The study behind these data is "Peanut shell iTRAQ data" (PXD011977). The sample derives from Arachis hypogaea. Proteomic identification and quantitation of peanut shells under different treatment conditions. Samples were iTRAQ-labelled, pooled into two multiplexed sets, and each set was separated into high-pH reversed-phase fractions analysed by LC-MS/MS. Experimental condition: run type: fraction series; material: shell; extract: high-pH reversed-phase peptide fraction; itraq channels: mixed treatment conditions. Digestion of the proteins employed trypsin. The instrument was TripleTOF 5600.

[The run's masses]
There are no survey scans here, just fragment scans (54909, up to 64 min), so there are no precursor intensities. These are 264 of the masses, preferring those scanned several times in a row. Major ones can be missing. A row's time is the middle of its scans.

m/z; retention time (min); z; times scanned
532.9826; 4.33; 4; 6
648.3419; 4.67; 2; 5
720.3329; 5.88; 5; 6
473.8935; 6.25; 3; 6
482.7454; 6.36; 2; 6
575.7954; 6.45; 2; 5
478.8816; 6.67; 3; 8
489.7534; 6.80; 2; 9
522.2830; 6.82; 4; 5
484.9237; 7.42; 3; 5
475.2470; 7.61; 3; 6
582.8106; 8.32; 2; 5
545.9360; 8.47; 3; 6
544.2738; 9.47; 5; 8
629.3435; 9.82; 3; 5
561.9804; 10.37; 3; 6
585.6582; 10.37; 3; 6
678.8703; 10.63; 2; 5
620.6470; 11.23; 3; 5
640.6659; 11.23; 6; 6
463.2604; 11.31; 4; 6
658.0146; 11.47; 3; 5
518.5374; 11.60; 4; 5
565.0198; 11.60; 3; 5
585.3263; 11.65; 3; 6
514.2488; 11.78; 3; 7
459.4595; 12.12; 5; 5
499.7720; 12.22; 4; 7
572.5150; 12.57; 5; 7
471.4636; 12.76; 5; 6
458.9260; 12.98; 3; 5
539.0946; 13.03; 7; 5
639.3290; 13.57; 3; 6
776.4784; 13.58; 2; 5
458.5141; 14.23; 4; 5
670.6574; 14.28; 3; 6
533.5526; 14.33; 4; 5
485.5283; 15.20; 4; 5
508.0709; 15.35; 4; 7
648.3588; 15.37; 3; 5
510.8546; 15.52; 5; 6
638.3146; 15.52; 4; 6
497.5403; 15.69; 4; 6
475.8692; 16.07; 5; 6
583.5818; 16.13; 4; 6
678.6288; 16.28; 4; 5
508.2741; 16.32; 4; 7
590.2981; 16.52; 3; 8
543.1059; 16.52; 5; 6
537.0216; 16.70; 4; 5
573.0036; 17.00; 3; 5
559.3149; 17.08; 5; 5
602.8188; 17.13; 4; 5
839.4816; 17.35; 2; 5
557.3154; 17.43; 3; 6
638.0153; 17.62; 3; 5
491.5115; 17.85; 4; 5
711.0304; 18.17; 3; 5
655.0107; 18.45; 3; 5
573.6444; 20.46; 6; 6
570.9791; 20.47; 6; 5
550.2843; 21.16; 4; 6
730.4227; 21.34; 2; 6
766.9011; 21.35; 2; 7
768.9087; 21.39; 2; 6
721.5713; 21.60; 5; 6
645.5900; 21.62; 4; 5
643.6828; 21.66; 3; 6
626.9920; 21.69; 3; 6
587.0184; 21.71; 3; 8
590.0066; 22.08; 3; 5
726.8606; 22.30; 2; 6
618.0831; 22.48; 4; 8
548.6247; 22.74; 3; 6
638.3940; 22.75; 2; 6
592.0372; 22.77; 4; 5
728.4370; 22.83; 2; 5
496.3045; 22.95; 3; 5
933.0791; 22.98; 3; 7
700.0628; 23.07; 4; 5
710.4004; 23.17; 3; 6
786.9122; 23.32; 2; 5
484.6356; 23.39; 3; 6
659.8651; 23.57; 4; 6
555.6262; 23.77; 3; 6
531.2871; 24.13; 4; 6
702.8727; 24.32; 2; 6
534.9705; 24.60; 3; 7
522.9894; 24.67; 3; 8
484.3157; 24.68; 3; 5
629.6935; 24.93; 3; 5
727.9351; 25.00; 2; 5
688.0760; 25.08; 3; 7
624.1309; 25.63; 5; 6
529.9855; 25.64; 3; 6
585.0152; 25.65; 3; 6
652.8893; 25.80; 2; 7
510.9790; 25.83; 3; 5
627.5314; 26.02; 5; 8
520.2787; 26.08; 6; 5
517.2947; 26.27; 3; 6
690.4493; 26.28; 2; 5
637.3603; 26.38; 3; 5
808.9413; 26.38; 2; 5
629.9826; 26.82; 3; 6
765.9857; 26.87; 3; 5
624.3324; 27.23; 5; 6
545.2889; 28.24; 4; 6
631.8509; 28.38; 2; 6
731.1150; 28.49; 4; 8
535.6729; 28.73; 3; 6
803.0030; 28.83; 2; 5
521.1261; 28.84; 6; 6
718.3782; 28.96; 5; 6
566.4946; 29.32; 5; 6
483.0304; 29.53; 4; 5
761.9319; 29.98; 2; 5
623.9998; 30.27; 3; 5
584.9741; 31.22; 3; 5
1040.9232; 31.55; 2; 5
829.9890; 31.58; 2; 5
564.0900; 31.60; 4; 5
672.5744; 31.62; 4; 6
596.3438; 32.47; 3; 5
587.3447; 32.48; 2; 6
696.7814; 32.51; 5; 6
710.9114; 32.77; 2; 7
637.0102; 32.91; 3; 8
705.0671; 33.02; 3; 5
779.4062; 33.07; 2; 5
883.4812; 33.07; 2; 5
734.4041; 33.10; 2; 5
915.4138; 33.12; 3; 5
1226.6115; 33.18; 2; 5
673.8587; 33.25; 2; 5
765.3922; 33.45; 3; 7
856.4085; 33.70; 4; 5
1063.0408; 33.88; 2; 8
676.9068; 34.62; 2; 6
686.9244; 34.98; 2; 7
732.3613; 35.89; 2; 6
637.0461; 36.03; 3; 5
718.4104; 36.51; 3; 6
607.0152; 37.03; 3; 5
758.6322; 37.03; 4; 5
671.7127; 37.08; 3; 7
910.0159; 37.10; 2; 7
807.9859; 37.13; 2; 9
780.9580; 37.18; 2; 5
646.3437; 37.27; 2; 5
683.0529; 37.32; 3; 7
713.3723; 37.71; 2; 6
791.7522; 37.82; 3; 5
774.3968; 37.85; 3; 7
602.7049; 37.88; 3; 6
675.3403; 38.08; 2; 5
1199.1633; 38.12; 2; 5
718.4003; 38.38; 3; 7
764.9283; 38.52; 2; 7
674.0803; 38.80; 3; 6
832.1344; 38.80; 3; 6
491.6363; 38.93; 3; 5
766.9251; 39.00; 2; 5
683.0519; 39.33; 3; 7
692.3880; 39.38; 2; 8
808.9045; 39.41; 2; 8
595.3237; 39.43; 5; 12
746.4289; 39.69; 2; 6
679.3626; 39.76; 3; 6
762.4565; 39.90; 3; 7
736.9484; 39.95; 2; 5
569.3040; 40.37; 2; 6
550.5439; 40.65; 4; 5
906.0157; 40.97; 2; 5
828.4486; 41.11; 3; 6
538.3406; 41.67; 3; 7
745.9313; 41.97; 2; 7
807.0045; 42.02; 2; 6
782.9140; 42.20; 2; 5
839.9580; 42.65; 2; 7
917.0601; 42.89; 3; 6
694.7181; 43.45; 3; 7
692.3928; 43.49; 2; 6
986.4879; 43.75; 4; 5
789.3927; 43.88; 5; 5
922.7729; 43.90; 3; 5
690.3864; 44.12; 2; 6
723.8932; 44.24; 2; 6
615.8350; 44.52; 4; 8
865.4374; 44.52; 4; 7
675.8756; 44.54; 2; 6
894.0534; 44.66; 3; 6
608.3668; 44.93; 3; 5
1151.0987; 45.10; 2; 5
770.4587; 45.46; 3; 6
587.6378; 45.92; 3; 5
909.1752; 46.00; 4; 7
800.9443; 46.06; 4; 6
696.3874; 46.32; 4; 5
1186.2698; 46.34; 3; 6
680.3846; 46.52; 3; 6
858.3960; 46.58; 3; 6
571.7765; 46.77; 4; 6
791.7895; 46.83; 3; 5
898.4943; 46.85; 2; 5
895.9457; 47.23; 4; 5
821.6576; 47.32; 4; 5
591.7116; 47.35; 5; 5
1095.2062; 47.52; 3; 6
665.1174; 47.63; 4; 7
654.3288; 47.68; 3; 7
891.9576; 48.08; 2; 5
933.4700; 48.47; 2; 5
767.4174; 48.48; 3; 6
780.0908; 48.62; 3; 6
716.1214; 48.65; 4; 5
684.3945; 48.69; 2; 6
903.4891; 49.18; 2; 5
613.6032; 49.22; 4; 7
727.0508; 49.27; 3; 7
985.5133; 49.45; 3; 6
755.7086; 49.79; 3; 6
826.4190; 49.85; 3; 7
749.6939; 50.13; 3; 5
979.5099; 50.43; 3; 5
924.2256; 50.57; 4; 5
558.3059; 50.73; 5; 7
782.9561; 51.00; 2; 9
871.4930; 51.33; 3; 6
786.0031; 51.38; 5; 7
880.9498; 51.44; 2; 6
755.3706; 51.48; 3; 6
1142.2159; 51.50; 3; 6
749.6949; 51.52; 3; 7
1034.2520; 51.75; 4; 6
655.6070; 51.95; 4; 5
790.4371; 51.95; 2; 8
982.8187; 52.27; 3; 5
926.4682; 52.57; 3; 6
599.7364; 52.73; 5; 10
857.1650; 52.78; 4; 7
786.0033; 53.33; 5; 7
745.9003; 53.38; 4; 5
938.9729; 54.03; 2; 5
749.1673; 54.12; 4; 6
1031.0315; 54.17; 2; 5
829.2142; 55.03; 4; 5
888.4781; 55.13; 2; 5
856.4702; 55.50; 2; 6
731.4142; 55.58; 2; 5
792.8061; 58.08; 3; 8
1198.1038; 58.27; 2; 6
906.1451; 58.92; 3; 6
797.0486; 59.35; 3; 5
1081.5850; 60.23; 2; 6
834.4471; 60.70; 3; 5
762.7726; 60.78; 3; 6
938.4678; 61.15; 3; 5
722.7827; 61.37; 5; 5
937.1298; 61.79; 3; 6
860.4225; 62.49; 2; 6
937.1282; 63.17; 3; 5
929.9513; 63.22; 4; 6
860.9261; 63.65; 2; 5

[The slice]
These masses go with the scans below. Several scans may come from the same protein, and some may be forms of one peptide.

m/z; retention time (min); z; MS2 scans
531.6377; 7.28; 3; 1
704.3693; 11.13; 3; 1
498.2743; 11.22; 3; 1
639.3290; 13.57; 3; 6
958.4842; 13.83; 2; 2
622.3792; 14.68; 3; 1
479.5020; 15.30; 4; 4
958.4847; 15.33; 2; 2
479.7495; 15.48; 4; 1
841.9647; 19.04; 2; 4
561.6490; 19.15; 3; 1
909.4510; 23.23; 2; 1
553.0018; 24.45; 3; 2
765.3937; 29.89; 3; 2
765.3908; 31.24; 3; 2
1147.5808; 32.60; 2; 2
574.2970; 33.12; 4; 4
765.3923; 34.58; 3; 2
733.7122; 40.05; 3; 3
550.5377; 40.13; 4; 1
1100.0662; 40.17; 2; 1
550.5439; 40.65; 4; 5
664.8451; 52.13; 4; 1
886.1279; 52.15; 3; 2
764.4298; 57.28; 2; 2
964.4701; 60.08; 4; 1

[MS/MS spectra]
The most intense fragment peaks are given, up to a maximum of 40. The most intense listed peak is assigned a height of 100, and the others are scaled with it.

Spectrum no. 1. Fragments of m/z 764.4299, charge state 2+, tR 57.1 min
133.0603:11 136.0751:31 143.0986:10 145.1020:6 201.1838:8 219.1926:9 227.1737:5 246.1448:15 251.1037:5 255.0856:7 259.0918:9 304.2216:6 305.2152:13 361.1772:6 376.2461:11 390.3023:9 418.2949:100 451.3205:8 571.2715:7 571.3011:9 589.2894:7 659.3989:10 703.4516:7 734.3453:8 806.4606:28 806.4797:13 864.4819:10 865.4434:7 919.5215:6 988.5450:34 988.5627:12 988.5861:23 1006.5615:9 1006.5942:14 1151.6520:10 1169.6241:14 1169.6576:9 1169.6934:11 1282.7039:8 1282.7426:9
Top candidate: [+304.2054]-IPSGFISYILN (confidence 0.99)
Source protein: Allergen Ara h 1, clone P41B (P43238)
Peak labels:
133.06 → y1
136.08 → imm Y
227.17 → internal IL
246.14 → y2
251.10 → internal SY
305.22 → cleaved tag
390.30 → a1
418.29 → b1
659.40 → b4
806.48 → b5
988.59 → b7-H2O
1006.59 → b7
1151.65 → b8-H2O
1169.66 → b8
1282.74 → b9

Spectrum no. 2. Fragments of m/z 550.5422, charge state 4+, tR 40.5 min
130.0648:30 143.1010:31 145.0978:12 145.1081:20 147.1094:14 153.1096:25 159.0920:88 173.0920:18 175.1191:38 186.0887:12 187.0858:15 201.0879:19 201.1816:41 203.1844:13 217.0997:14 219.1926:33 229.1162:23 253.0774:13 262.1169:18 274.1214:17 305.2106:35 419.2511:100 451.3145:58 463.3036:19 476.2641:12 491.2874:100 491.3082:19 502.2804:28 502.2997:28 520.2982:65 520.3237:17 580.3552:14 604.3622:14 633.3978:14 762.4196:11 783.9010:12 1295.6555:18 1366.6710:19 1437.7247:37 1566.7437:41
Top candidate: [+304.2054]-NTLEAAFNAEFNEIRR (confidence 0.70)
Source protein: Allergen Ara h 1, clone P41B (P43238), if the peptide is right
Peak labels:
175.12 → y1
305.21 → cleaved tag
419.25 → b1
502.30 → b2-H2O
520.30 → b2
633.40 → b3
762.42 → b4
783.90 → y13++
1295.66 → y10
1366.67 → y11
1437.72 → y12
1566.74 → y13

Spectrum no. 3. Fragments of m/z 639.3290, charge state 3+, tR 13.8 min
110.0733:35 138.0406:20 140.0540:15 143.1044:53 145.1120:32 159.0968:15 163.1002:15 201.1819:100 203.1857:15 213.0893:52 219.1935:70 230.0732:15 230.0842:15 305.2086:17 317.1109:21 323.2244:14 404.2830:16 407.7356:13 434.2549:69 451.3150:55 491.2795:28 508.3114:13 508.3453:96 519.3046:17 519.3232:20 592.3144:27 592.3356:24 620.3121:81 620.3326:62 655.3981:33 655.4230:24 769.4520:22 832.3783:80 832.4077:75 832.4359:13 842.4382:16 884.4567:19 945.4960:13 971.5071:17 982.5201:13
Top candidate: [+304.2054]-EGEPDLSN[+0.9840]NFGK[+304.2054] (confidence 0.75) / [+304.2054]-EGEPDLSNNFGK[+304.2054] with an M+1 precursor (confidence 0.20)
A deamidated peptide is hard to tell from a heavier isotope of the unmodified one.
Source protein: Allergen Ara h 1, clone P41B (P43238)
Peak labels for the first candidate:
317.11 → internal SN[+0.9840]N
434.25 → b1
451.32 → y1
491.28 → b2
508.35 → y2
592.31 → a3
620.31 → b3
655.40 → y3
769.45 → y4
832.41 → b5
945.50 → b6
971.51 → y6

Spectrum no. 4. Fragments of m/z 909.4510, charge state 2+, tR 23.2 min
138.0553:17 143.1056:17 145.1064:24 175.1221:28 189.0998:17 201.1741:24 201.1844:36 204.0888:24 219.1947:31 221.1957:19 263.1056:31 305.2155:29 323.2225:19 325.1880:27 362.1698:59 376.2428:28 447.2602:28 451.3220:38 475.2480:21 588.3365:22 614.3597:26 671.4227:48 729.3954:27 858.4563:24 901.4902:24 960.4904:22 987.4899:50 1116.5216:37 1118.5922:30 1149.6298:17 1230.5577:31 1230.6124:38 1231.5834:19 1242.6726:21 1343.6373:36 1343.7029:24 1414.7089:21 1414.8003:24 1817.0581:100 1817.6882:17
Top candidate: FDVLINEEEDYK[+304.2054] (confidence 0.99)
Source protein: Tyrosinase copper-binding domain-containing protein (Ahy_A03g010959, A0A445DP80)
Peak labels:
263.11 → b2
362.17 → b3
447.26 → a4
451.32 → y1
475.25 → b4
588.34 → b5
729.40 → y3
858.46 → y4
987.49 → y5
1116.52 → y6
1230.56 → y7
1343.64 → y8

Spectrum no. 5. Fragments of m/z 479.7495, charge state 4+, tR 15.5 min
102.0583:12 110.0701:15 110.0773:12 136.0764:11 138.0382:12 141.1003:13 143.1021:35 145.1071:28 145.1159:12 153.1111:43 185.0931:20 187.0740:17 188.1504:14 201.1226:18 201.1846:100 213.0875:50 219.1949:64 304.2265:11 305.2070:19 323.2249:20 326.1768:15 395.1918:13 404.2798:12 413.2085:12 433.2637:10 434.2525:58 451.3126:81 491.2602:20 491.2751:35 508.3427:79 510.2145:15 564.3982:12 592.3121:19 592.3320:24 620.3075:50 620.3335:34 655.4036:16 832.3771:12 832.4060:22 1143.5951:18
Top candidate: [+304.2054]-EGEPDLSNNFGK[+304.2054] with an M+1 precursor (confidence 0.70) / [+304.2054]-EGEPDLSN[+0.9840]NFGK[+304.2054] (confidence 0.10) / [+304.2054]-EGEPDLSNN[+0.9840]FGK[+304.2054] (confidence 0.05)
Source protein: Allergen Ara h 1, clone P41B (P43238)
Peak labels for the first candidate:
434.25 → b1
451.31 → y1
491.28 → b2
508.34 → y2
592.33 → a3
620.31 → b3
655.40 → y3
832.41 → b5

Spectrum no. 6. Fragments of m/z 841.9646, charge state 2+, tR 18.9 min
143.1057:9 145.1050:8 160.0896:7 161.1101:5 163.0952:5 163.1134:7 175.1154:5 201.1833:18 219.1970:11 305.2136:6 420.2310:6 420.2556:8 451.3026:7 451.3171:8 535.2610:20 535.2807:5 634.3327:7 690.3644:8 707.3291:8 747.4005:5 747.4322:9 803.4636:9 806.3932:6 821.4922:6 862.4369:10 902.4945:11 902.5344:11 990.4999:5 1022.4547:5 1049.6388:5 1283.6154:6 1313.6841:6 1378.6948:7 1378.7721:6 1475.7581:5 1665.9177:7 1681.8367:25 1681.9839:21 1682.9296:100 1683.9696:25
Top candidate: [+304.2054]-DN[+0.9840]VIDQIEK[+304.2054] (confidence 0.85)
Source protein: Allergen Ara h 1, clone P41B (P43238)
Peak labels:
305.21 → cleaved tag
451.32 → y1
535.26 → b2
634.33 → b3
747.43 → b4
821.49 → y4
862.44 → b5
990.50 → b6
1682.93 → parent

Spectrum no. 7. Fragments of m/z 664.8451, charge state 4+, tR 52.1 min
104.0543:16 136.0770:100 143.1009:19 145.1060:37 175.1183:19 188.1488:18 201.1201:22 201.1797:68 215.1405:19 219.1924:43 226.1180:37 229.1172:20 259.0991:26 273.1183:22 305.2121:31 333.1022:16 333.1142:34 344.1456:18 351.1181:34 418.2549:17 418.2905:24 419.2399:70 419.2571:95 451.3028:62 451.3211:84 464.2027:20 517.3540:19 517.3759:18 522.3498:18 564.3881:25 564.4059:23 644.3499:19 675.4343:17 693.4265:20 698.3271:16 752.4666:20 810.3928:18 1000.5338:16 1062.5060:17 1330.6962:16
Top candidate: [+304.2054]-NPQLQDLDMMLTC[+57.0215]VEIK[+304.2054] (confidence 0.90)
Source protein: Allergen Ara h 1, clone P41B (P43238)
Peak labels:
104.05 → imm M
305.21 → cleaved tag
344.15 → internal DLD
419.26 → b1
451.32 → y1
564.41 → y2
675.43 → y3-H2O
1000.53 → b6

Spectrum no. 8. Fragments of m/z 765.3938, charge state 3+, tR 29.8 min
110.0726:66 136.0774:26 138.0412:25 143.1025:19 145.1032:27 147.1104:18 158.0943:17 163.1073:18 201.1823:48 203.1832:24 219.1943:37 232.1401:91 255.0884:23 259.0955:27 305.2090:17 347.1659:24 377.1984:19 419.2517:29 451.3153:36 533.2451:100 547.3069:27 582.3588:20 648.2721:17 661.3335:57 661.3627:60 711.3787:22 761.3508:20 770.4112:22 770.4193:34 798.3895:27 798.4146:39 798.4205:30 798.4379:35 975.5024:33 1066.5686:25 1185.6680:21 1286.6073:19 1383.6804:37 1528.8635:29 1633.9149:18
Top candidate: [+304.2054]-NQNHLPPTLVDLN[+0.9840]WN[+0.9840]GR (confidence 0.99)
Source protein: Tyrosinase copper-binding domain-containing protein (Ahy_A03g010959, A0A445DP80)
Peak labels:
110.07 → imm H
158.09 → y1-NH3
232.14 → y2
305.21 → cleaved tag
347.17 → y3
419.25 → b1
533.25 → y4
547.31 → b2
648.27 → y5
661.36 → b3
761.35 → y6
770.42 → a4
798.41 → b4
1383.68 → y12

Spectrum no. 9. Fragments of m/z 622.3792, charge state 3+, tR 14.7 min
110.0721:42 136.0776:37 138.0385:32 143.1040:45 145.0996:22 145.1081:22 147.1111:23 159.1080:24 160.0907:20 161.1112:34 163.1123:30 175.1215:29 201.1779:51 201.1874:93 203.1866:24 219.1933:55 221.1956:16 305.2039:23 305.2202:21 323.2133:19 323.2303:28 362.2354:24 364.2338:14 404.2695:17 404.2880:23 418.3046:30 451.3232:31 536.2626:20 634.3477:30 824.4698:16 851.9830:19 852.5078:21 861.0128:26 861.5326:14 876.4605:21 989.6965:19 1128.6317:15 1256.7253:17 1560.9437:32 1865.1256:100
Top candidate: [+304.2054]-GTGNLELVAVRK[+304.2054] (confidence 0.90)
Source protein: Allergen Ara h 1, clone P41B (P43238)
Peak labels:
362.24 → b1
451.32 → y1
634.35 → b4
876.46 → b6
989.70 → y6

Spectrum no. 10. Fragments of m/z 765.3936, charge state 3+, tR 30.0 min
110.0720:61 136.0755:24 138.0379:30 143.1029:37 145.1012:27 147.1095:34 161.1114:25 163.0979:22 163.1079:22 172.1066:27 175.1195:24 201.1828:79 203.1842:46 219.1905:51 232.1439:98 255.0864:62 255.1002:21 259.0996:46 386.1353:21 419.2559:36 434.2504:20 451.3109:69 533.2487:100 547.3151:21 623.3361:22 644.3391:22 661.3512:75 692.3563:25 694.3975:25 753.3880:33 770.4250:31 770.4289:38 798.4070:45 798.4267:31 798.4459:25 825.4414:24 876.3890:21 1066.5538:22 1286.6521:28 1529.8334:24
Same precursor as scan 8 and at about the same time. The peaks in common include that scan's b1, b2, b3, b4, y2 and y4.
Top candidate: [+304.2054]-NQNHLPPTLVDLN[+0.9840]WN[+0.9840]GR (confidence 0.98)
Source protein: Tyrosinase copper-binding domain-containing protein (Ahy_A03g010959, A0A445DP80)
Peak labels:
110.07 → imm H
175.12 → y1
232.14 → y2
419.26 → b1
533.25 → y4
547.32 → b2
644.34 → b3-NH3
661.35 → b3
692.36 → y12++
770.43 → a4
798.41 → b4
876.39 → y7
1286.65 → y11

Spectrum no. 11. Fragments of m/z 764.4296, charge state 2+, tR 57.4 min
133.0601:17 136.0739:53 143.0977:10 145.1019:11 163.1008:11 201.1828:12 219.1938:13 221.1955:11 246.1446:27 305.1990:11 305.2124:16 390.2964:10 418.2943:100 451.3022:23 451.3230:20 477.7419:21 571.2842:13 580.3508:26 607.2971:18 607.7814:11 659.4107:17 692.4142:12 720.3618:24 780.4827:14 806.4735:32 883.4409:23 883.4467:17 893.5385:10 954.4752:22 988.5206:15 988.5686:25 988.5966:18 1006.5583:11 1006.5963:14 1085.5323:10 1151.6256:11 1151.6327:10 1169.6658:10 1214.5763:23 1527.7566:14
The same precursor as scan 1 and at about the same time. Recurring here: that scan's b1, b4, b5, b7, b8, y1 and y2.
Top candidate: [+304.2054]-IPSGFISYILN (confidence 0.99)
Source protein: Allergen Ara h 1, clone P41B (P43238)
Peak labels:
133.06 → y1
136.07 → imm Y
246.14 → y2
305.21 → cleaved tag
390.30 → a1
418.29 → b1
659.41 → b4
806.47 → b5
988.57 → b7-H2O
1006.60 → b7
1151.63 → b8-H2O
1169.67 → b8

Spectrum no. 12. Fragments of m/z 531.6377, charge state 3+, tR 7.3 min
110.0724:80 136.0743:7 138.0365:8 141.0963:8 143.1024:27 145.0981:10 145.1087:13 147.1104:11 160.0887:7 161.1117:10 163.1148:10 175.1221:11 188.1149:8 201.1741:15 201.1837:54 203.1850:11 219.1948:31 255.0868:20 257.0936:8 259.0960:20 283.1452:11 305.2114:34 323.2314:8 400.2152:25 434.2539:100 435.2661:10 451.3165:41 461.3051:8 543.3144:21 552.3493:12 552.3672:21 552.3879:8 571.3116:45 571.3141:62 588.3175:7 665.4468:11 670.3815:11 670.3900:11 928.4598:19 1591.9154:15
Top candidate: [+304.2054]-EHVEELTK[+304.2054] (confidence 0.99)
Source protein: Allergen Ara h 1, clone P41B (P43238)
Peak labels:
110.07 → imm H
305.21 → cleaved tag
400.22 → b4++
434.25 → b1
451.32 → y1
543.31 → a2
552.37 → y2
571.31 → b2
665.45 → y3
670.38 → b3
928.46 → b5

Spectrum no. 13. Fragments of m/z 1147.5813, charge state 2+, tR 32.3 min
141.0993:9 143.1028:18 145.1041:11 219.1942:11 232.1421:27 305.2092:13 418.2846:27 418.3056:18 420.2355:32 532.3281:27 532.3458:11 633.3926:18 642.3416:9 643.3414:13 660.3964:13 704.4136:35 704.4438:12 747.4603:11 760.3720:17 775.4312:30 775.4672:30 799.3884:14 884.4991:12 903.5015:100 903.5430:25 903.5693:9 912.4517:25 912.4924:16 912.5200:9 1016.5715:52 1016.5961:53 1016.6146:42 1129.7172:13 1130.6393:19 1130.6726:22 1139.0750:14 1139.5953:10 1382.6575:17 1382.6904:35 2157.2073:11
Top candidate: [+304.2054]-N[+0.9840]QNHLPPTLVDLNWN[+0.9840]GR (confidence 0.55)
Source protein: Tyrosinase copper-binding domain-containing protein (Ahy_A03g010959, A0A445DP80), if the peptide is right
Peak labels:
232.14 → y2
305.21 → cleaved tag
420.24 → b1
643.34 → y11++
760.37 → y6
799.39 → b4
912.49 → b5
1139.08 → parent-NH3++
1382.69 → y12

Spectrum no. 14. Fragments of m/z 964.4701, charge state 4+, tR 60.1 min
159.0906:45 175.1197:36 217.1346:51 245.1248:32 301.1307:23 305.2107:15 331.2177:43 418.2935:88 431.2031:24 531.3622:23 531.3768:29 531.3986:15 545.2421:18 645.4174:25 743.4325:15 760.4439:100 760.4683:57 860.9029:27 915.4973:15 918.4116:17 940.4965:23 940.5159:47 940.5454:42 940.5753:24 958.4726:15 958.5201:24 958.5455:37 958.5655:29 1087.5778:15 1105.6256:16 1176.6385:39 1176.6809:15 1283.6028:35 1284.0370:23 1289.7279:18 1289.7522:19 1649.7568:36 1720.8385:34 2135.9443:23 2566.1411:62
Top candidate: [+304.2054]-LINDPTFALPFWNWDAPEGMEMPAIFTDRR (confidence 0.90)
Source protein: Tyrosinase copper-binding domain-containing protein (Ahy_A03g010959, A0A445DP80)
Peak labels:
159.09 → imm W
175.12 → y1
245.12 → internal PF
305.21 → cleaved tag
331.22 → y2
418.29 → b1
431.20 → internal PFW
531.38 → b2
645.42 → b3
760.44 → b4
860.90 → y15++
918.41 → y16++
940.55 → b6-H2O
958.55 → b6
1105.63 → b7
1176.64 → b8
1289.73 → b9
1649.76 → y14
2135.94 → y18
2566.14 → y21

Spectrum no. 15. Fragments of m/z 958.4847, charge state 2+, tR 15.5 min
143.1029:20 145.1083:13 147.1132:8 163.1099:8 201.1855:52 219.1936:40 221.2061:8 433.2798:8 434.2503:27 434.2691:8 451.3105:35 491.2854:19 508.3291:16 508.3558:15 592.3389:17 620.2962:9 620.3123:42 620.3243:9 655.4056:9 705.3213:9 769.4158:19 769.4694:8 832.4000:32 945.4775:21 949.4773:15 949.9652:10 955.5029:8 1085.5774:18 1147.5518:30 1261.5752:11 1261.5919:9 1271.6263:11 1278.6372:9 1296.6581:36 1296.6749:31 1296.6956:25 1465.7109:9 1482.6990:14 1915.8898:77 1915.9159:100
Top candidate: [+304.2054]-EGEPDLSN[+0.9840]NFGK[+304.2054] (confidence 0.85) / [+304.2054]-EGEPDLSNN[+0.9840]FGK[+304.2054] (confidence 0.15)
These differ only in where the modification sits.
Source protein: Allergen Ara h 1, clone P41B (P43238)
Peak labels for the first candidate:
434.25 → b1
451.31 → y1
491.29 → b2
620.32 → b3
655.41 → y3
832.40 → b5
945.48 → b6
949.48 → parent-H2O++
949.97 → parent-NH3++
1147.55 → b8
1261.59 → b9
1296.67 → y9
1465.71 → y11-NH3

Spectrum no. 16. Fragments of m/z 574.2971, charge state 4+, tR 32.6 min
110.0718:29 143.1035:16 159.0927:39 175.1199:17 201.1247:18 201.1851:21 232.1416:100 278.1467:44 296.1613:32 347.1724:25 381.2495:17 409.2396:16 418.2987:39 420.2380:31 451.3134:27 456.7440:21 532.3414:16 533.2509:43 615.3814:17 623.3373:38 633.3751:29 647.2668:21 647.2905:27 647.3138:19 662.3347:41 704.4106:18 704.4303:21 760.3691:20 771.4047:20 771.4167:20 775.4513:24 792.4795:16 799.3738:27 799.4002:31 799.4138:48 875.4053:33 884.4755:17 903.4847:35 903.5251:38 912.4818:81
Same neutral mass as scan 8, at another charge, but 3 min later. A modification may sit on another residue here, which would move the fragments between the two sites. The peaks in common include that scan's y2, y3 and y4.
Top candidate: [+304.2054]-N[+0.9840]QNHLPPTLVDLNWN[+0.9840]GR (confidence 0.90) / [+304.2054]-NQN[+0.9840]HLPPTLVDLNWN[+0.9840]GR (confidence 0.05)
These differ only in where the modification sits.
Source protein: Tyrosinase copper-binding domain-containing protein (Ahy_A03g010959, A0A445DP80)
Peak labels for the first candidate:
110.07 → imm H
159.09 → imm W
175.12 → y1
232.14 → y2
296.16 → internal PPT
347.17 → y3
420.24 → b1
456.74 → b5++
533.25 → y4
623.34 → internal PPTLVD
647.29 → y5
662.33 → b3
760.37 → y6
771.40 → a4
799.40 → b4
875.41 → y7
912.48 → b5

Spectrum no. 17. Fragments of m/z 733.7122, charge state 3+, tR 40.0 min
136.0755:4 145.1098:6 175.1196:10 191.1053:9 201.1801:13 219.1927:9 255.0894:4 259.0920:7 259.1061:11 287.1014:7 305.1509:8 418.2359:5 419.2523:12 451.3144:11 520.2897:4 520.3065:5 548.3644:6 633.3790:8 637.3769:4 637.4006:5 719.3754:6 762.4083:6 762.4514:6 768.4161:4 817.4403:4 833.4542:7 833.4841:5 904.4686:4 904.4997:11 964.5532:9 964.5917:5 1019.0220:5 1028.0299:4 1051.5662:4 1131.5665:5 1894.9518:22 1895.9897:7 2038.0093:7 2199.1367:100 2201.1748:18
Top candidate: [+304.2054]-NTLEAAFNAEFNEIRR (confidence 0.99)
Source protein: Allergen Ara h 1, clone P41B (P43238)
Peak labels:
175.12 → y1
419.25 → b1
520.31 → b2
633.38 → b3
719.38 → y12++
817.44 → y6-NH3
833.45 → b5
904.50 → b6
1051.57 → b7
1131.57 → y9-NH3
2199.14 → parent

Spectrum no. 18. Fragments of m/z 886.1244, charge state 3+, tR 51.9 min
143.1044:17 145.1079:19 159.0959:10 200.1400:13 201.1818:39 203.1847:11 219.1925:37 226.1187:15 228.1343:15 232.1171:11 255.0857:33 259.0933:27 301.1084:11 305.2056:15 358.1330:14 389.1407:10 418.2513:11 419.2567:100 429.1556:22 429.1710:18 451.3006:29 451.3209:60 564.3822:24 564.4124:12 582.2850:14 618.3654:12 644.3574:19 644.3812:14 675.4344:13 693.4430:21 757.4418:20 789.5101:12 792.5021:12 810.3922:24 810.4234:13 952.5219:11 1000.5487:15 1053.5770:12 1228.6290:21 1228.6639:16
Same neutral mass as scan 7, at another charge and at about the same time. Shared peaks include that scan's b1, b6, y1 and y2.
Top candidate: [+304.2054]-NPQLQDLDMMLTC[+57.0215]VEIK[+304.2054] (confidence 0.99)
Source protein: Allergen Ara h 1, clone P41B (P43238)
Peak labels:
419.26 → b1
451.32 → y1
564.41 → y2
582.29 → internal PQLQD
644.36 → b3
675.43 → y3-H2O
693.44 → y3
757.44 → b4
792.50 → y4
1000.55 → b6
1053.58 → y6
1228.66 → b8

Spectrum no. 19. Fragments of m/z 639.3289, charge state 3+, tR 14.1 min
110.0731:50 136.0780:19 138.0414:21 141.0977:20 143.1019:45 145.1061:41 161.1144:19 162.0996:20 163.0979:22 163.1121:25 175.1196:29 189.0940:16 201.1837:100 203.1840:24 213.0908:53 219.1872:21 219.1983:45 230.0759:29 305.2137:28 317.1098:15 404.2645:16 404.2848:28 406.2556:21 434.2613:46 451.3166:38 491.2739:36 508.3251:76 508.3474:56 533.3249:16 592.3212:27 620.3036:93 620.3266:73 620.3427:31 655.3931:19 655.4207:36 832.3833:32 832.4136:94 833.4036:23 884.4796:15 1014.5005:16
Top candidate: [+304.2054]-EGEPDLSNN[+0.9840]FGK[+304.2054] (confidence 0.40) / [+304.2054]-EGEPDLSN[+0.9840]NFGK[+304.2054] (confidence 0.40) / [+304.2054]-EGEPDLSNNFGK[+304.2054] with an M+1 precursor (confidence 0.20)
Source protein: Allergen Ara h 1, clone P41B (P43238)
Peak labels for the first candidate:
406.26 → a1
434.26 → b1
451.32 → y1
491.27 → b2
508.35 → y2
592.32 → a3
620.33 → b3
655.42 → y3
832.41 → b5
884.48 → y5
1014.50 → b7-H2O

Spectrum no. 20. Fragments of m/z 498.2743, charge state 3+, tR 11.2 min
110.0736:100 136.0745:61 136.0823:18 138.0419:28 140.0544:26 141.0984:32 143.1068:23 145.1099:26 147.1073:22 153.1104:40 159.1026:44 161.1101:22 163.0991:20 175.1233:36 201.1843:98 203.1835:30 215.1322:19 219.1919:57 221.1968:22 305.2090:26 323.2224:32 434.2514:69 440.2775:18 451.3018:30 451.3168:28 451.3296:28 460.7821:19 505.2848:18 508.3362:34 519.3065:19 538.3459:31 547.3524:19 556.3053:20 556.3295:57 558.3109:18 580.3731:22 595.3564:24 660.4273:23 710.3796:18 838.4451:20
Top candidate: [+304.2054]-FSGGGAGVGGVPAR (confidence 0.60)
Source protein: Arf-GAP domain-containing protein (Ahy_A06g027855, A0A445CQ26), if the peptide is right
Peak labels:
556.33 → y6
710.38 → b5
838.45 → b7

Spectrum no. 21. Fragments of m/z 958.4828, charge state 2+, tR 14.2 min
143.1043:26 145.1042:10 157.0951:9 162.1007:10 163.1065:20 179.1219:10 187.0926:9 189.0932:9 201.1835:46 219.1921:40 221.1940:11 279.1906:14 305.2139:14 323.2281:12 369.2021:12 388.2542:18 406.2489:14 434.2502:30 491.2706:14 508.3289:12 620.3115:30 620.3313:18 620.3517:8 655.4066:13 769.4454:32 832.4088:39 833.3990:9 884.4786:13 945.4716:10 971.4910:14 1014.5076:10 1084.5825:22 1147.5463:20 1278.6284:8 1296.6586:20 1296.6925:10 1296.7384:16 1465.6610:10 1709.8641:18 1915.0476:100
The same precursor as scan 15. Recurring here: that scan's b1, b3, b6, y3 and y9.
Top candidate: [+304.2054]-EGEPDLSN[+0.9840]NFGK[+304.2054] (confidence 0.98)
Source protein: Allergen Ara h 1, clone P41B (P43238)
Peak labels:
434.25 → b1
491.27 → b2
508.33 → y2
620.31 → b3
655.41 → y3
769.45 → y4
884.48 → y5
945.47 → b6
971.49 → y6
1084.58 → y7
1296.66 → y9
1465.66 → b11

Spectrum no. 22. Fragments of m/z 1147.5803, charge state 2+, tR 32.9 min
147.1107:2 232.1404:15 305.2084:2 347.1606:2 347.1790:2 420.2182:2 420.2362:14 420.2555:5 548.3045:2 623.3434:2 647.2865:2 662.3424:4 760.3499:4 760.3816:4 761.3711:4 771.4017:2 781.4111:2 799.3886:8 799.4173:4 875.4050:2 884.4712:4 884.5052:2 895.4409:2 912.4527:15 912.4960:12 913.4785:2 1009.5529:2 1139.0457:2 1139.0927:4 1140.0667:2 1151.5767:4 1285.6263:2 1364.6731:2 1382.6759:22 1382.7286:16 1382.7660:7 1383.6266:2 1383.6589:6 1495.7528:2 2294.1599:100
Same neutral mass as scan 16, at another charge and at about the same time. Shared peaks include that scan's b1, b3, b4, b5, y2, y5, y6 and y7.
Top candidate: [+304.2054]-N[+0.9840]QNHLPPTLVDLNWN[+0.9840]GR (confidence 0.95)
Source protein: Tyrosinase copper-binding domain-containing protein (Ahy_A03g010959, A0A445DP80)
Peak labels:
232.14 → y2
347.16 → y3
420.24 → b1
548.30 → b2
623.34 → internal PPTLVD
647.29 → y5
662.34 → b3
760.38 → y6
799.39 → b4
875.41 → y7
895.44 → b5-NH3
912.50 → b5
1009.55 → b6
1139.09 → parent-NH3++
1364.67 → y12-H2O
1382.73 → y12

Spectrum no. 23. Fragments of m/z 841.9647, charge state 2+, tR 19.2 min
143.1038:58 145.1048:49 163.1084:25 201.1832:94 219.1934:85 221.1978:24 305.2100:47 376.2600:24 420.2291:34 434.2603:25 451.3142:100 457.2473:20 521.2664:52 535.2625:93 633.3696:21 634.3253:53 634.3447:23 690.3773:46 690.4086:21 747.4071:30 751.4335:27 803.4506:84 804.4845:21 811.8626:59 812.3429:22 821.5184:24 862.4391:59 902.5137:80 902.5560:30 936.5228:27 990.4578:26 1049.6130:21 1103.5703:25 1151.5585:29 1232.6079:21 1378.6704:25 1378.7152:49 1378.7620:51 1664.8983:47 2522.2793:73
The same precursor as scan 6 and at about the same time. Shared peaks include scan 6's b2, b3, b5 and y1.
Top candidate: [+304.2054]-DN[+0.9840]VIDQIEK[+304.2054] (confidence 0.99)
Source protein: Allergen Ara h 1, clone P41B (P43238)
Peak labels:
305.21 → cleaved tag
420.23 → b1
451.31 → y1
535.26 → b2
634.33 → b3
747.41 → b4
804.48 → y4-NH3
821.52 → y4
862.44 → b5
936.52 → y5
1049.61 → y6
1103.57 → b7
1232.61 → b8

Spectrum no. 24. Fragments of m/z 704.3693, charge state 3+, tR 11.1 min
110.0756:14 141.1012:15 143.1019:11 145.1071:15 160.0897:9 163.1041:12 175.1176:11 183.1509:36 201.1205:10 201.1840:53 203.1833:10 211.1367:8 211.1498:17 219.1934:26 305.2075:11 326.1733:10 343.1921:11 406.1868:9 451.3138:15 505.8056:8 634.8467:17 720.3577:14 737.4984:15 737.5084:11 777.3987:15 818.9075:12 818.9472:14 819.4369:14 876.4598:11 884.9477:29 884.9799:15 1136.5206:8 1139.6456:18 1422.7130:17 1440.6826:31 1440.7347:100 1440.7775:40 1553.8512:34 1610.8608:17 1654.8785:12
Top candidate: [+304.2054]-K[+304.2054]GSEEEGDITNPIN (confidence 0.99)
Source protein: Allergen Ara h 1, clone P41B (P43238)
Peak labels:
326.17 → y3-NH3
343.19 → y3
505.81 → b4++
634.85 → b6++
737.51 → b1
1139.65 → b5
1422.71 → b8-H2O
1440.73 → b8
1654.88 → b10

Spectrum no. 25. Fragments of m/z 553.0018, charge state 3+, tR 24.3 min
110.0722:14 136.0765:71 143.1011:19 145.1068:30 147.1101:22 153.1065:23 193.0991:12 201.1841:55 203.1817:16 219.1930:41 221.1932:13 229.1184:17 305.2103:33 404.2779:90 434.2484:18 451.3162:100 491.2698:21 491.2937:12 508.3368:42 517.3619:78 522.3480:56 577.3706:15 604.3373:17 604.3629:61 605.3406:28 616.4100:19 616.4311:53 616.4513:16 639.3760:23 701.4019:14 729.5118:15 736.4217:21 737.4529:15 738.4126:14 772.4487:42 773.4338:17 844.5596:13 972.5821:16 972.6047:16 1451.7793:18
Top candidate: [+304.2054]-VLVIDAGYAK[+304.2054] (confidence 0.99)
Source protein: ABC-type xenobiotic transporter (Ahy_A04g020807, A0A445DIM0)
Peak labels:
136.08 → imm Y
229.12 → internal ID
305.21 → cleaved tag
404.28 → b1
451.32 → y1
517.36 → b2
522.35 → y2
616.43 → b3
729.51 → b4
972.60 → b7

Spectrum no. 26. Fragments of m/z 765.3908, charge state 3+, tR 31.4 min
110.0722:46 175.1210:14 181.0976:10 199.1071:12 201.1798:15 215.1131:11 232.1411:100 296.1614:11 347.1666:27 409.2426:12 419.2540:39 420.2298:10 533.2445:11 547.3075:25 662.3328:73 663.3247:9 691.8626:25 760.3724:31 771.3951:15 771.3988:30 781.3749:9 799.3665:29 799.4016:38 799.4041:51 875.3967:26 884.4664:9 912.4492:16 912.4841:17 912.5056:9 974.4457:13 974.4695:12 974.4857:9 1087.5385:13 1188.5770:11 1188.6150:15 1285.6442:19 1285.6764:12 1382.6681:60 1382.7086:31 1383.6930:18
The same neutral mass as scan 22, at another charge. A modification may sit on another residue here, which would move the fragments between the two sites. The peaks in common include that scan's b3, b4, b5, y2, y3, y6, y7 and y12.
Top candidate: [+304.2054]-NQN[+0.9840]HLPPTLVDLNWN[+0.9840]GR (confidence 0.98)
Source protein: Tyrosinase copper-binding domain-containing protein (Ahy_A03g010959, A0A445DP80)
Peak labels:
110.07 → imm H
175.12 → y1
181.10 → internal PT-H2O
199.11 → internal PT
215.11 → y2-NH3
232.14 → y2
296.16 → internal PPT
347.17 → y3
409.24 → internal LPPT
419.25 → b1
533.24 → y4
547.31 → b2
662.33 → b3
691.86 → y12++
760.37 → y6
771.40 → a4
781.37 → b4-H2O
799.40 → b4
875.40 → y7
912.48 → b5
974.47 → y8
1087.54 → y9
1188.62 → y10
1285.64 → y11
1382.71 → y12

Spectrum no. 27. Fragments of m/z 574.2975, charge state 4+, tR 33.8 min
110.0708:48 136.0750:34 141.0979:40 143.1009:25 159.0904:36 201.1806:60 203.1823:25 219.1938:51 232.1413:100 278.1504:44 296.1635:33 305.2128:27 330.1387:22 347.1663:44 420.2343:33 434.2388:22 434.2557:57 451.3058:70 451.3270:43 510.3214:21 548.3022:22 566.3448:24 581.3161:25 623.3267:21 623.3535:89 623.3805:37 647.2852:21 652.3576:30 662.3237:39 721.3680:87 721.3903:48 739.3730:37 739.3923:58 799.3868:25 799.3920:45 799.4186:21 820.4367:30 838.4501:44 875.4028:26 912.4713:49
The same precursor as scan 16. Shared peaks include scan 16's b1, b4, b5, y2, y3, y5 and y7.
Top candidate: [+304.2054]-N[+0.9840]QNHLPPTLVDLNWN[+0.9840]GR (confidence 0.95)
Source protein: Tyrosinase copper-binding domain-containing protein (Ahy_A03g010959, A0A445DP80)
Peak labels:
110.07 → imm H
159.09 → imm W
232.14 → y2
305.21 → cleaved tag
330.14 → y3-NH3
347.17 → y3
420.23 → b1
548.30 → b2
647.29 → y5
652.36 → b9-NH3++
739.39 → y13-H2O++
799.39 → b4
875.40 → y7
912.47 → b5

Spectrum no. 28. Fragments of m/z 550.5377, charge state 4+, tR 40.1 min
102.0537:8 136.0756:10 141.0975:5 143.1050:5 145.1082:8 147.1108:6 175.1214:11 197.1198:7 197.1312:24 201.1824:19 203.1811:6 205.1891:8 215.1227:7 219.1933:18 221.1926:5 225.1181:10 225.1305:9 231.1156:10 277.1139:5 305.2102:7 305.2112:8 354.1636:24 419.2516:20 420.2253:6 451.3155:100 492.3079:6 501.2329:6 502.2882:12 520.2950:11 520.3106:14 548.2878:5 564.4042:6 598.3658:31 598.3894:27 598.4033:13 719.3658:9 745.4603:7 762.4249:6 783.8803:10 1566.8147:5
The same neutral mass as scan 17, in a different charge state and at about the same time. The peaks in common include scan 17's b1, b2, y1 and y12++.
Top candidate: [+304.2054]-NTLEAAFNAEFNEIRR (confidence 0.90)
Source protein: Allergen Ara h 1, clone P41B (P43238)
Peak labels:
102.05 → imm E
175.12 → y1
305.21 → cleaved tag
419.25 → b1
492.31 → a2
502.29 → b2-H2O
520.31 → b2
719.37 → y12++
762.42 → b4
783.88 → y13++

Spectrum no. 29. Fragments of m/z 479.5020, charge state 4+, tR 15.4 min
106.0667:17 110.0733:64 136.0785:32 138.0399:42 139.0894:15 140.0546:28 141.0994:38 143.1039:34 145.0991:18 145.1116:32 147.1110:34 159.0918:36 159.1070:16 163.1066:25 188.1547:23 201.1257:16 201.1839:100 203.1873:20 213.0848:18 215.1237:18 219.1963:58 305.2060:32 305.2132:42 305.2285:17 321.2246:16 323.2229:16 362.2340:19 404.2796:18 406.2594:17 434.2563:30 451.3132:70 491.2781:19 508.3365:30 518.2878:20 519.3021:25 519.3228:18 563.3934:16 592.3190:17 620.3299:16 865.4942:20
Compared with scan 21, this peptide measures about 0.97 Da lighter. Shared peaks include scan 21's b1, b2 and y2.
Top candidate: [+304.2054]-EGEPDLSNNFGK[+304.2054] (confidence 0.90)
Source protein: Allergen Ara h 1, clone P41B (P43238)
Peak labels:
305.21 → cleaved tag
406.26 → a1
434.26 → b1
451.31 → y1
491.28 → b2
508.34 → y2
592.32 → a3
620.33 → b3

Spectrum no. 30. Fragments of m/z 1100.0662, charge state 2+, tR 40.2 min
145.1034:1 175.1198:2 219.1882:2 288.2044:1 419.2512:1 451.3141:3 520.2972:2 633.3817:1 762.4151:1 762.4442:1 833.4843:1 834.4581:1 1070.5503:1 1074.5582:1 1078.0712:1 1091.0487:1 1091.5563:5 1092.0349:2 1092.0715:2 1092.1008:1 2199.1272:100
Same neutral mass as scan 17, in a different charge state and at about the same time. The peaks in common include scan 17's b1, b2, b3 and y1.
Top candidate: [+304.2054]-NTLEAAFNAEFNEIRR (confidence 0.90)
Source protein: Allergen Ara h 1, clone P41B (P43238)
Peak labels:
175.12 → y1
419.25 → b1
520.30 → b2
633.38 → b3
762.44 → b4
834.46 → y6
1091.56 → parent-NH3++
2199.13 → parent

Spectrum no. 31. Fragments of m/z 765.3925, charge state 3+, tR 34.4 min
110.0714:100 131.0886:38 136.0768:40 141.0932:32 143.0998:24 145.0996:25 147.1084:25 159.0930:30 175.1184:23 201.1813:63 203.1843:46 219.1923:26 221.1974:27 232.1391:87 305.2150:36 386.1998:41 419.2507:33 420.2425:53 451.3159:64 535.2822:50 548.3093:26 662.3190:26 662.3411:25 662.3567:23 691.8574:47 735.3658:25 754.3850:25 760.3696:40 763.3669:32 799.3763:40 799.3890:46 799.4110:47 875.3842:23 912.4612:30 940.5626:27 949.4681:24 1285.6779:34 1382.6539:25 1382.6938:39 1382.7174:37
Top candidate: [+304.2054]-N[+0.9840]QNHLPPTLVDLNWN[+0.9840]GR (confidence 0.45) / [+304.2054]-NQN[+0.9840]HLPPTLVDLNWN[+0.9840]GR (confidence 0.40) / [+304.2054]-NQ[+0.9840]NHLPPTLVDLNWN[+0.9840]GR (confidence 0.05)
These differ only in where the modification sits.
Source protein: Tyrosinase copper-binding domain-containing protein (Ahy_A03g010959, A0A445DP80)
Peak labels for the first candidate:
110.07 → imm H
159.09 → imm W
175.12 → y1
232.14 → y2
305.22 → cleaved tag
420.24 → b1
535.28 → y9-H2O++
662.34 → b3
691.86 → y12++
760.37 → y6
799.41 → b4
875.38 → y7
1285.68 → y11
1382.72 → y12

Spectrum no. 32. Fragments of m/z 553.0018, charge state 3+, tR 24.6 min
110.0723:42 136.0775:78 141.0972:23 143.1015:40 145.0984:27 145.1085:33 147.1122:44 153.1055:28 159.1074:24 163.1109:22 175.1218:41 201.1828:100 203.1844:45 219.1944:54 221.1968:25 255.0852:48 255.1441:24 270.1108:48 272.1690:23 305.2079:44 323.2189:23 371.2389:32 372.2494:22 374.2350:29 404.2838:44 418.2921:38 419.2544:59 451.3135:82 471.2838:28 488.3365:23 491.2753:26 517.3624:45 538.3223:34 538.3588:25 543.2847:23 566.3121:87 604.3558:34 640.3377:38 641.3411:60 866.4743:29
Same precursor as scan 25 and at about the same time. Shared peaks include that scan's b1, b2 and y1.
Top candidate: [+304.2054]-VLVIDAGYAK[+304.2054] (confidence 0.90)
Source protein: ABC-type xenobiotic transporter (Ahy_A04g020807, A0A445DIM0)
Peak labels:
136.08 → imm Y
404.28 → b1
451.31 → y1
517.36 → b2

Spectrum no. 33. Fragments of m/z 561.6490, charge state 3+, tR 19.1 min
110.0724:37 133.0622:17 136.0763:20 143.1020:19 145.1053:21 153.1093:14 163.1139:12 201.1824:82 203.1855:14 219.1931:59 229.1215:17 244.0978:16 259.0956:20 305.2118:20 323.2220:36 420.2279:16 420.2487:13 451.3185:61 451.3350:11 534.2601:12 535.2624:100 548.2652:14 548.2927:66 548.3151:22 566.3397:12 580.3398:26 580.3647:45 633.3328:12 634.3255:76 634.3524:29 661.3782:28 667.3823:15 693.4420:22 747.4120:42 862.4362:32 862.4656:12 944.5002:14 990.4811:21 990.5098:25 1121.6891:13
Same neutral mass as scan 23, at another charge and at about the same time. Recurring here: that scan's b2, b3, b4, b5 and y1.
Top candidate: [+304.2054]-DN[+0.9840]VIDQIEK[+304.2054] (confidence 0.98)
Source protein: Allergen Ara h 1, clone P41B (P43238)
Peak labels:
305.21 → cleaved tag
451.32 → y1
535.26 → b2
566.34 → y7-NH3++
580.36 → y2
634.33 → b3
693.44 → y3
747.41 → b4
862.44 → b5
990.51 → b6

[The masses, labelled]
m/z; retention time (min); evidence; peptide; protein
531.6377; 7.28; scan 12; [+304.2054]-EHVEELTK[+304.2054]; Allergen Ara h 1, clone P41B (P43238)
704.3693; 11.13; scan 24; [+304.2054]-K[+304.2054]GSEEEGDITNPIN; Allergen Ara h 1, clone P41B (P43238)
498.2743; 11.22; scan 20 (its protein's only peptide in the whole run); [+304.2054]-FSGGGAGVGGVPAR (uncertain); Arf-GAP domain-containing protein (A0A445CQ26), if the peptide is right (rests on one peptide)
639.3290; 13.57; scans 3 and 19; [+304.2054]-EGEPDLSN[+0.9840]NFGK[+304.2054] (uncertain); Allergen Ara h 1, clone P41B (P43238)
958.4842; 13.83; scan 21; [+304.2054]-EGEPDLSN[+0.9840]NFGK[+304.2054]; Allergen Ara h 1, clone P41B (P43238)
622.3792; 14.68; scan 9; [+304.2054]-GTGNLELVAVRK[+304.2054]; Allergen Ara h 1, clone P41B (P43238)
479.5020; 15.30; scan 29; [+304.2054]-EGEPDLSNNFGK[+304.2054]; Allergen Ara h 1, clone P41B (P43238)
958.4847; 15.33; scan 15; [+304.2054]-EGEPDLSN[+0.9840]NFGK[+304.2054] (site uncertain); Allergen Ara h 1, clone P41B (P43238)
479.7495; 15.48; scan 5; [+304.2054]-EGEPDLSNNFGK[+304.2054] with an M+1 precursor (modification uncertain); Allergen Ara h 1, clone P41B (P43238)
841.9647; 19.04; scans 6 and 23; [+304.2054]-DN[+0.9840]VIDQIEK[+304.2054]; Allergen Ara h 1, clone P41B (P43238)
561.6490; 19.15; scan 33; [+304.2054]-DN[+0.9840]VIDQIEK[+304.2054]; Allergen Ara h 1, clone P41B (P43238)
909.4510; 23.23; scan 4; FDVLINEEEDYK[+304.2054]; Tyrosinase copper-binding domain-containing protein (A0A445DP80)
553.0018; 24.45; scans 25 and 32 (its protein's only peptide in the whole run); [+304.2054]-VLVIDAGYAK[+304.2054]; ABC-type xenobiotic transporter (A0A445DIM0) (rests on one peptide)
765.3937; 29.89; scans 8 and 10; [+304.2054]-NQNHLPPTLVDLN[+0.9840]WN[+0.9840]GR; Tyrosinase copper-binding domain-containing protein (A0A445DP80)
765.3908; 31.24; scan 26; [+304.2054]-NQN[+0.9840]HLPPTLVDLNWN[+0.9840]GR; Tyrosinase copper-binding domain-containing protein (A0A445DP80)
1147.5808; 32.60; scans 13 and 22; [+304.2054]-N[+0.9840]QNHLPPTLVDLNWN[+0.9840]GR; Tyrosinase copper-binding domain-containing protein (A0A445DP80)
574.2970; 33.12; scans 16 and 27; [+304.2054]-N[+0.9840]QNHLPPTLVDLNWN[+0.9840]GR; Tyrosinase copper-binding domain-containing protein (A0A445DP80)
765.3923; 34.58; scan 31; [+304.2054]-N[+0.9840]QNHLPPTLVDLNWN[+0.9840]GR (site uncertain); Tyrosinase copper-binding domain-containing protein (A0A445DP80)
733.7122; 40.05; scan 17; [+304.2054]-NTLEAAFNAEFNEIRR; Allergen Ara h 1, clone P41B (P43238)
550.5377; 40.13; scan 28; [+304.2054]-NTLEAAFNAEFNEIRR; Allergen Ara h 1, clone P41B (P43238)
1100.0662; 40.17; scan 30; [+304.2054]-NTLEAAFNAEFNEIRR; Allergen Ara h 1, clone P41B (P43238)
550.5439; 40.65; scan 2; [+304.2054]-NTLEAAFNAEFNEIRR (uncertain); Allergen Ara h 1, clone P41B (P43238), if the peptide is right
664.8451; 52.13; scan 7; [+304.2054]-NPQLQDLDMMLTC[+57.0215]VEIK[+304.2054]; Allergen Ara h 1, clone P41B (P43238)
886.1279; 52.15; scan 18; [+304.2054]-NPQLQDLDMMLTC[+57.0215]VEIK[+304.2054]; Allergen Ara h 1, clone P41B (P43238)
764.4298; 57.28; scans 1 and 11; [+304.2054]-IPSGFISYILN; Allergen Ara h 1, clone P41B (P43238)
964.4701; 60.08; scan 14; [+304.2054]-LINDPTFALPFWNWDAPEGMEMPAIFTDRR; Tyrosinase copper-binding domain-containing protein (A0A445DP80)

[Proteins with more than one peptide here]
- Scans 1, 3, 5, 6, 7, 9, 11, 12, 15, 17, 18, 19, 21, 23, 24, 28, 29, 30 and 33: 8 peptides of Allergen Ara h 1, clone P41B (P43238). These scans cover residues 266-276, 319-334, 371-378, 386-399, 402-413, 423-439, 461-472 and 548-556 of its 626 residues. Scan 2 may belong here too.
- Scans 4, 8, 10, 14, 16, 22, 26, 27 and 31: 3 peptides of Tyrosinase copper-binding domain-containing protein (Ahy_A03g010959, A0A445DP80). These scans cover residues 209-238, 247-263 and 486-497 of its 573 residues. Scan 13 may belong here too.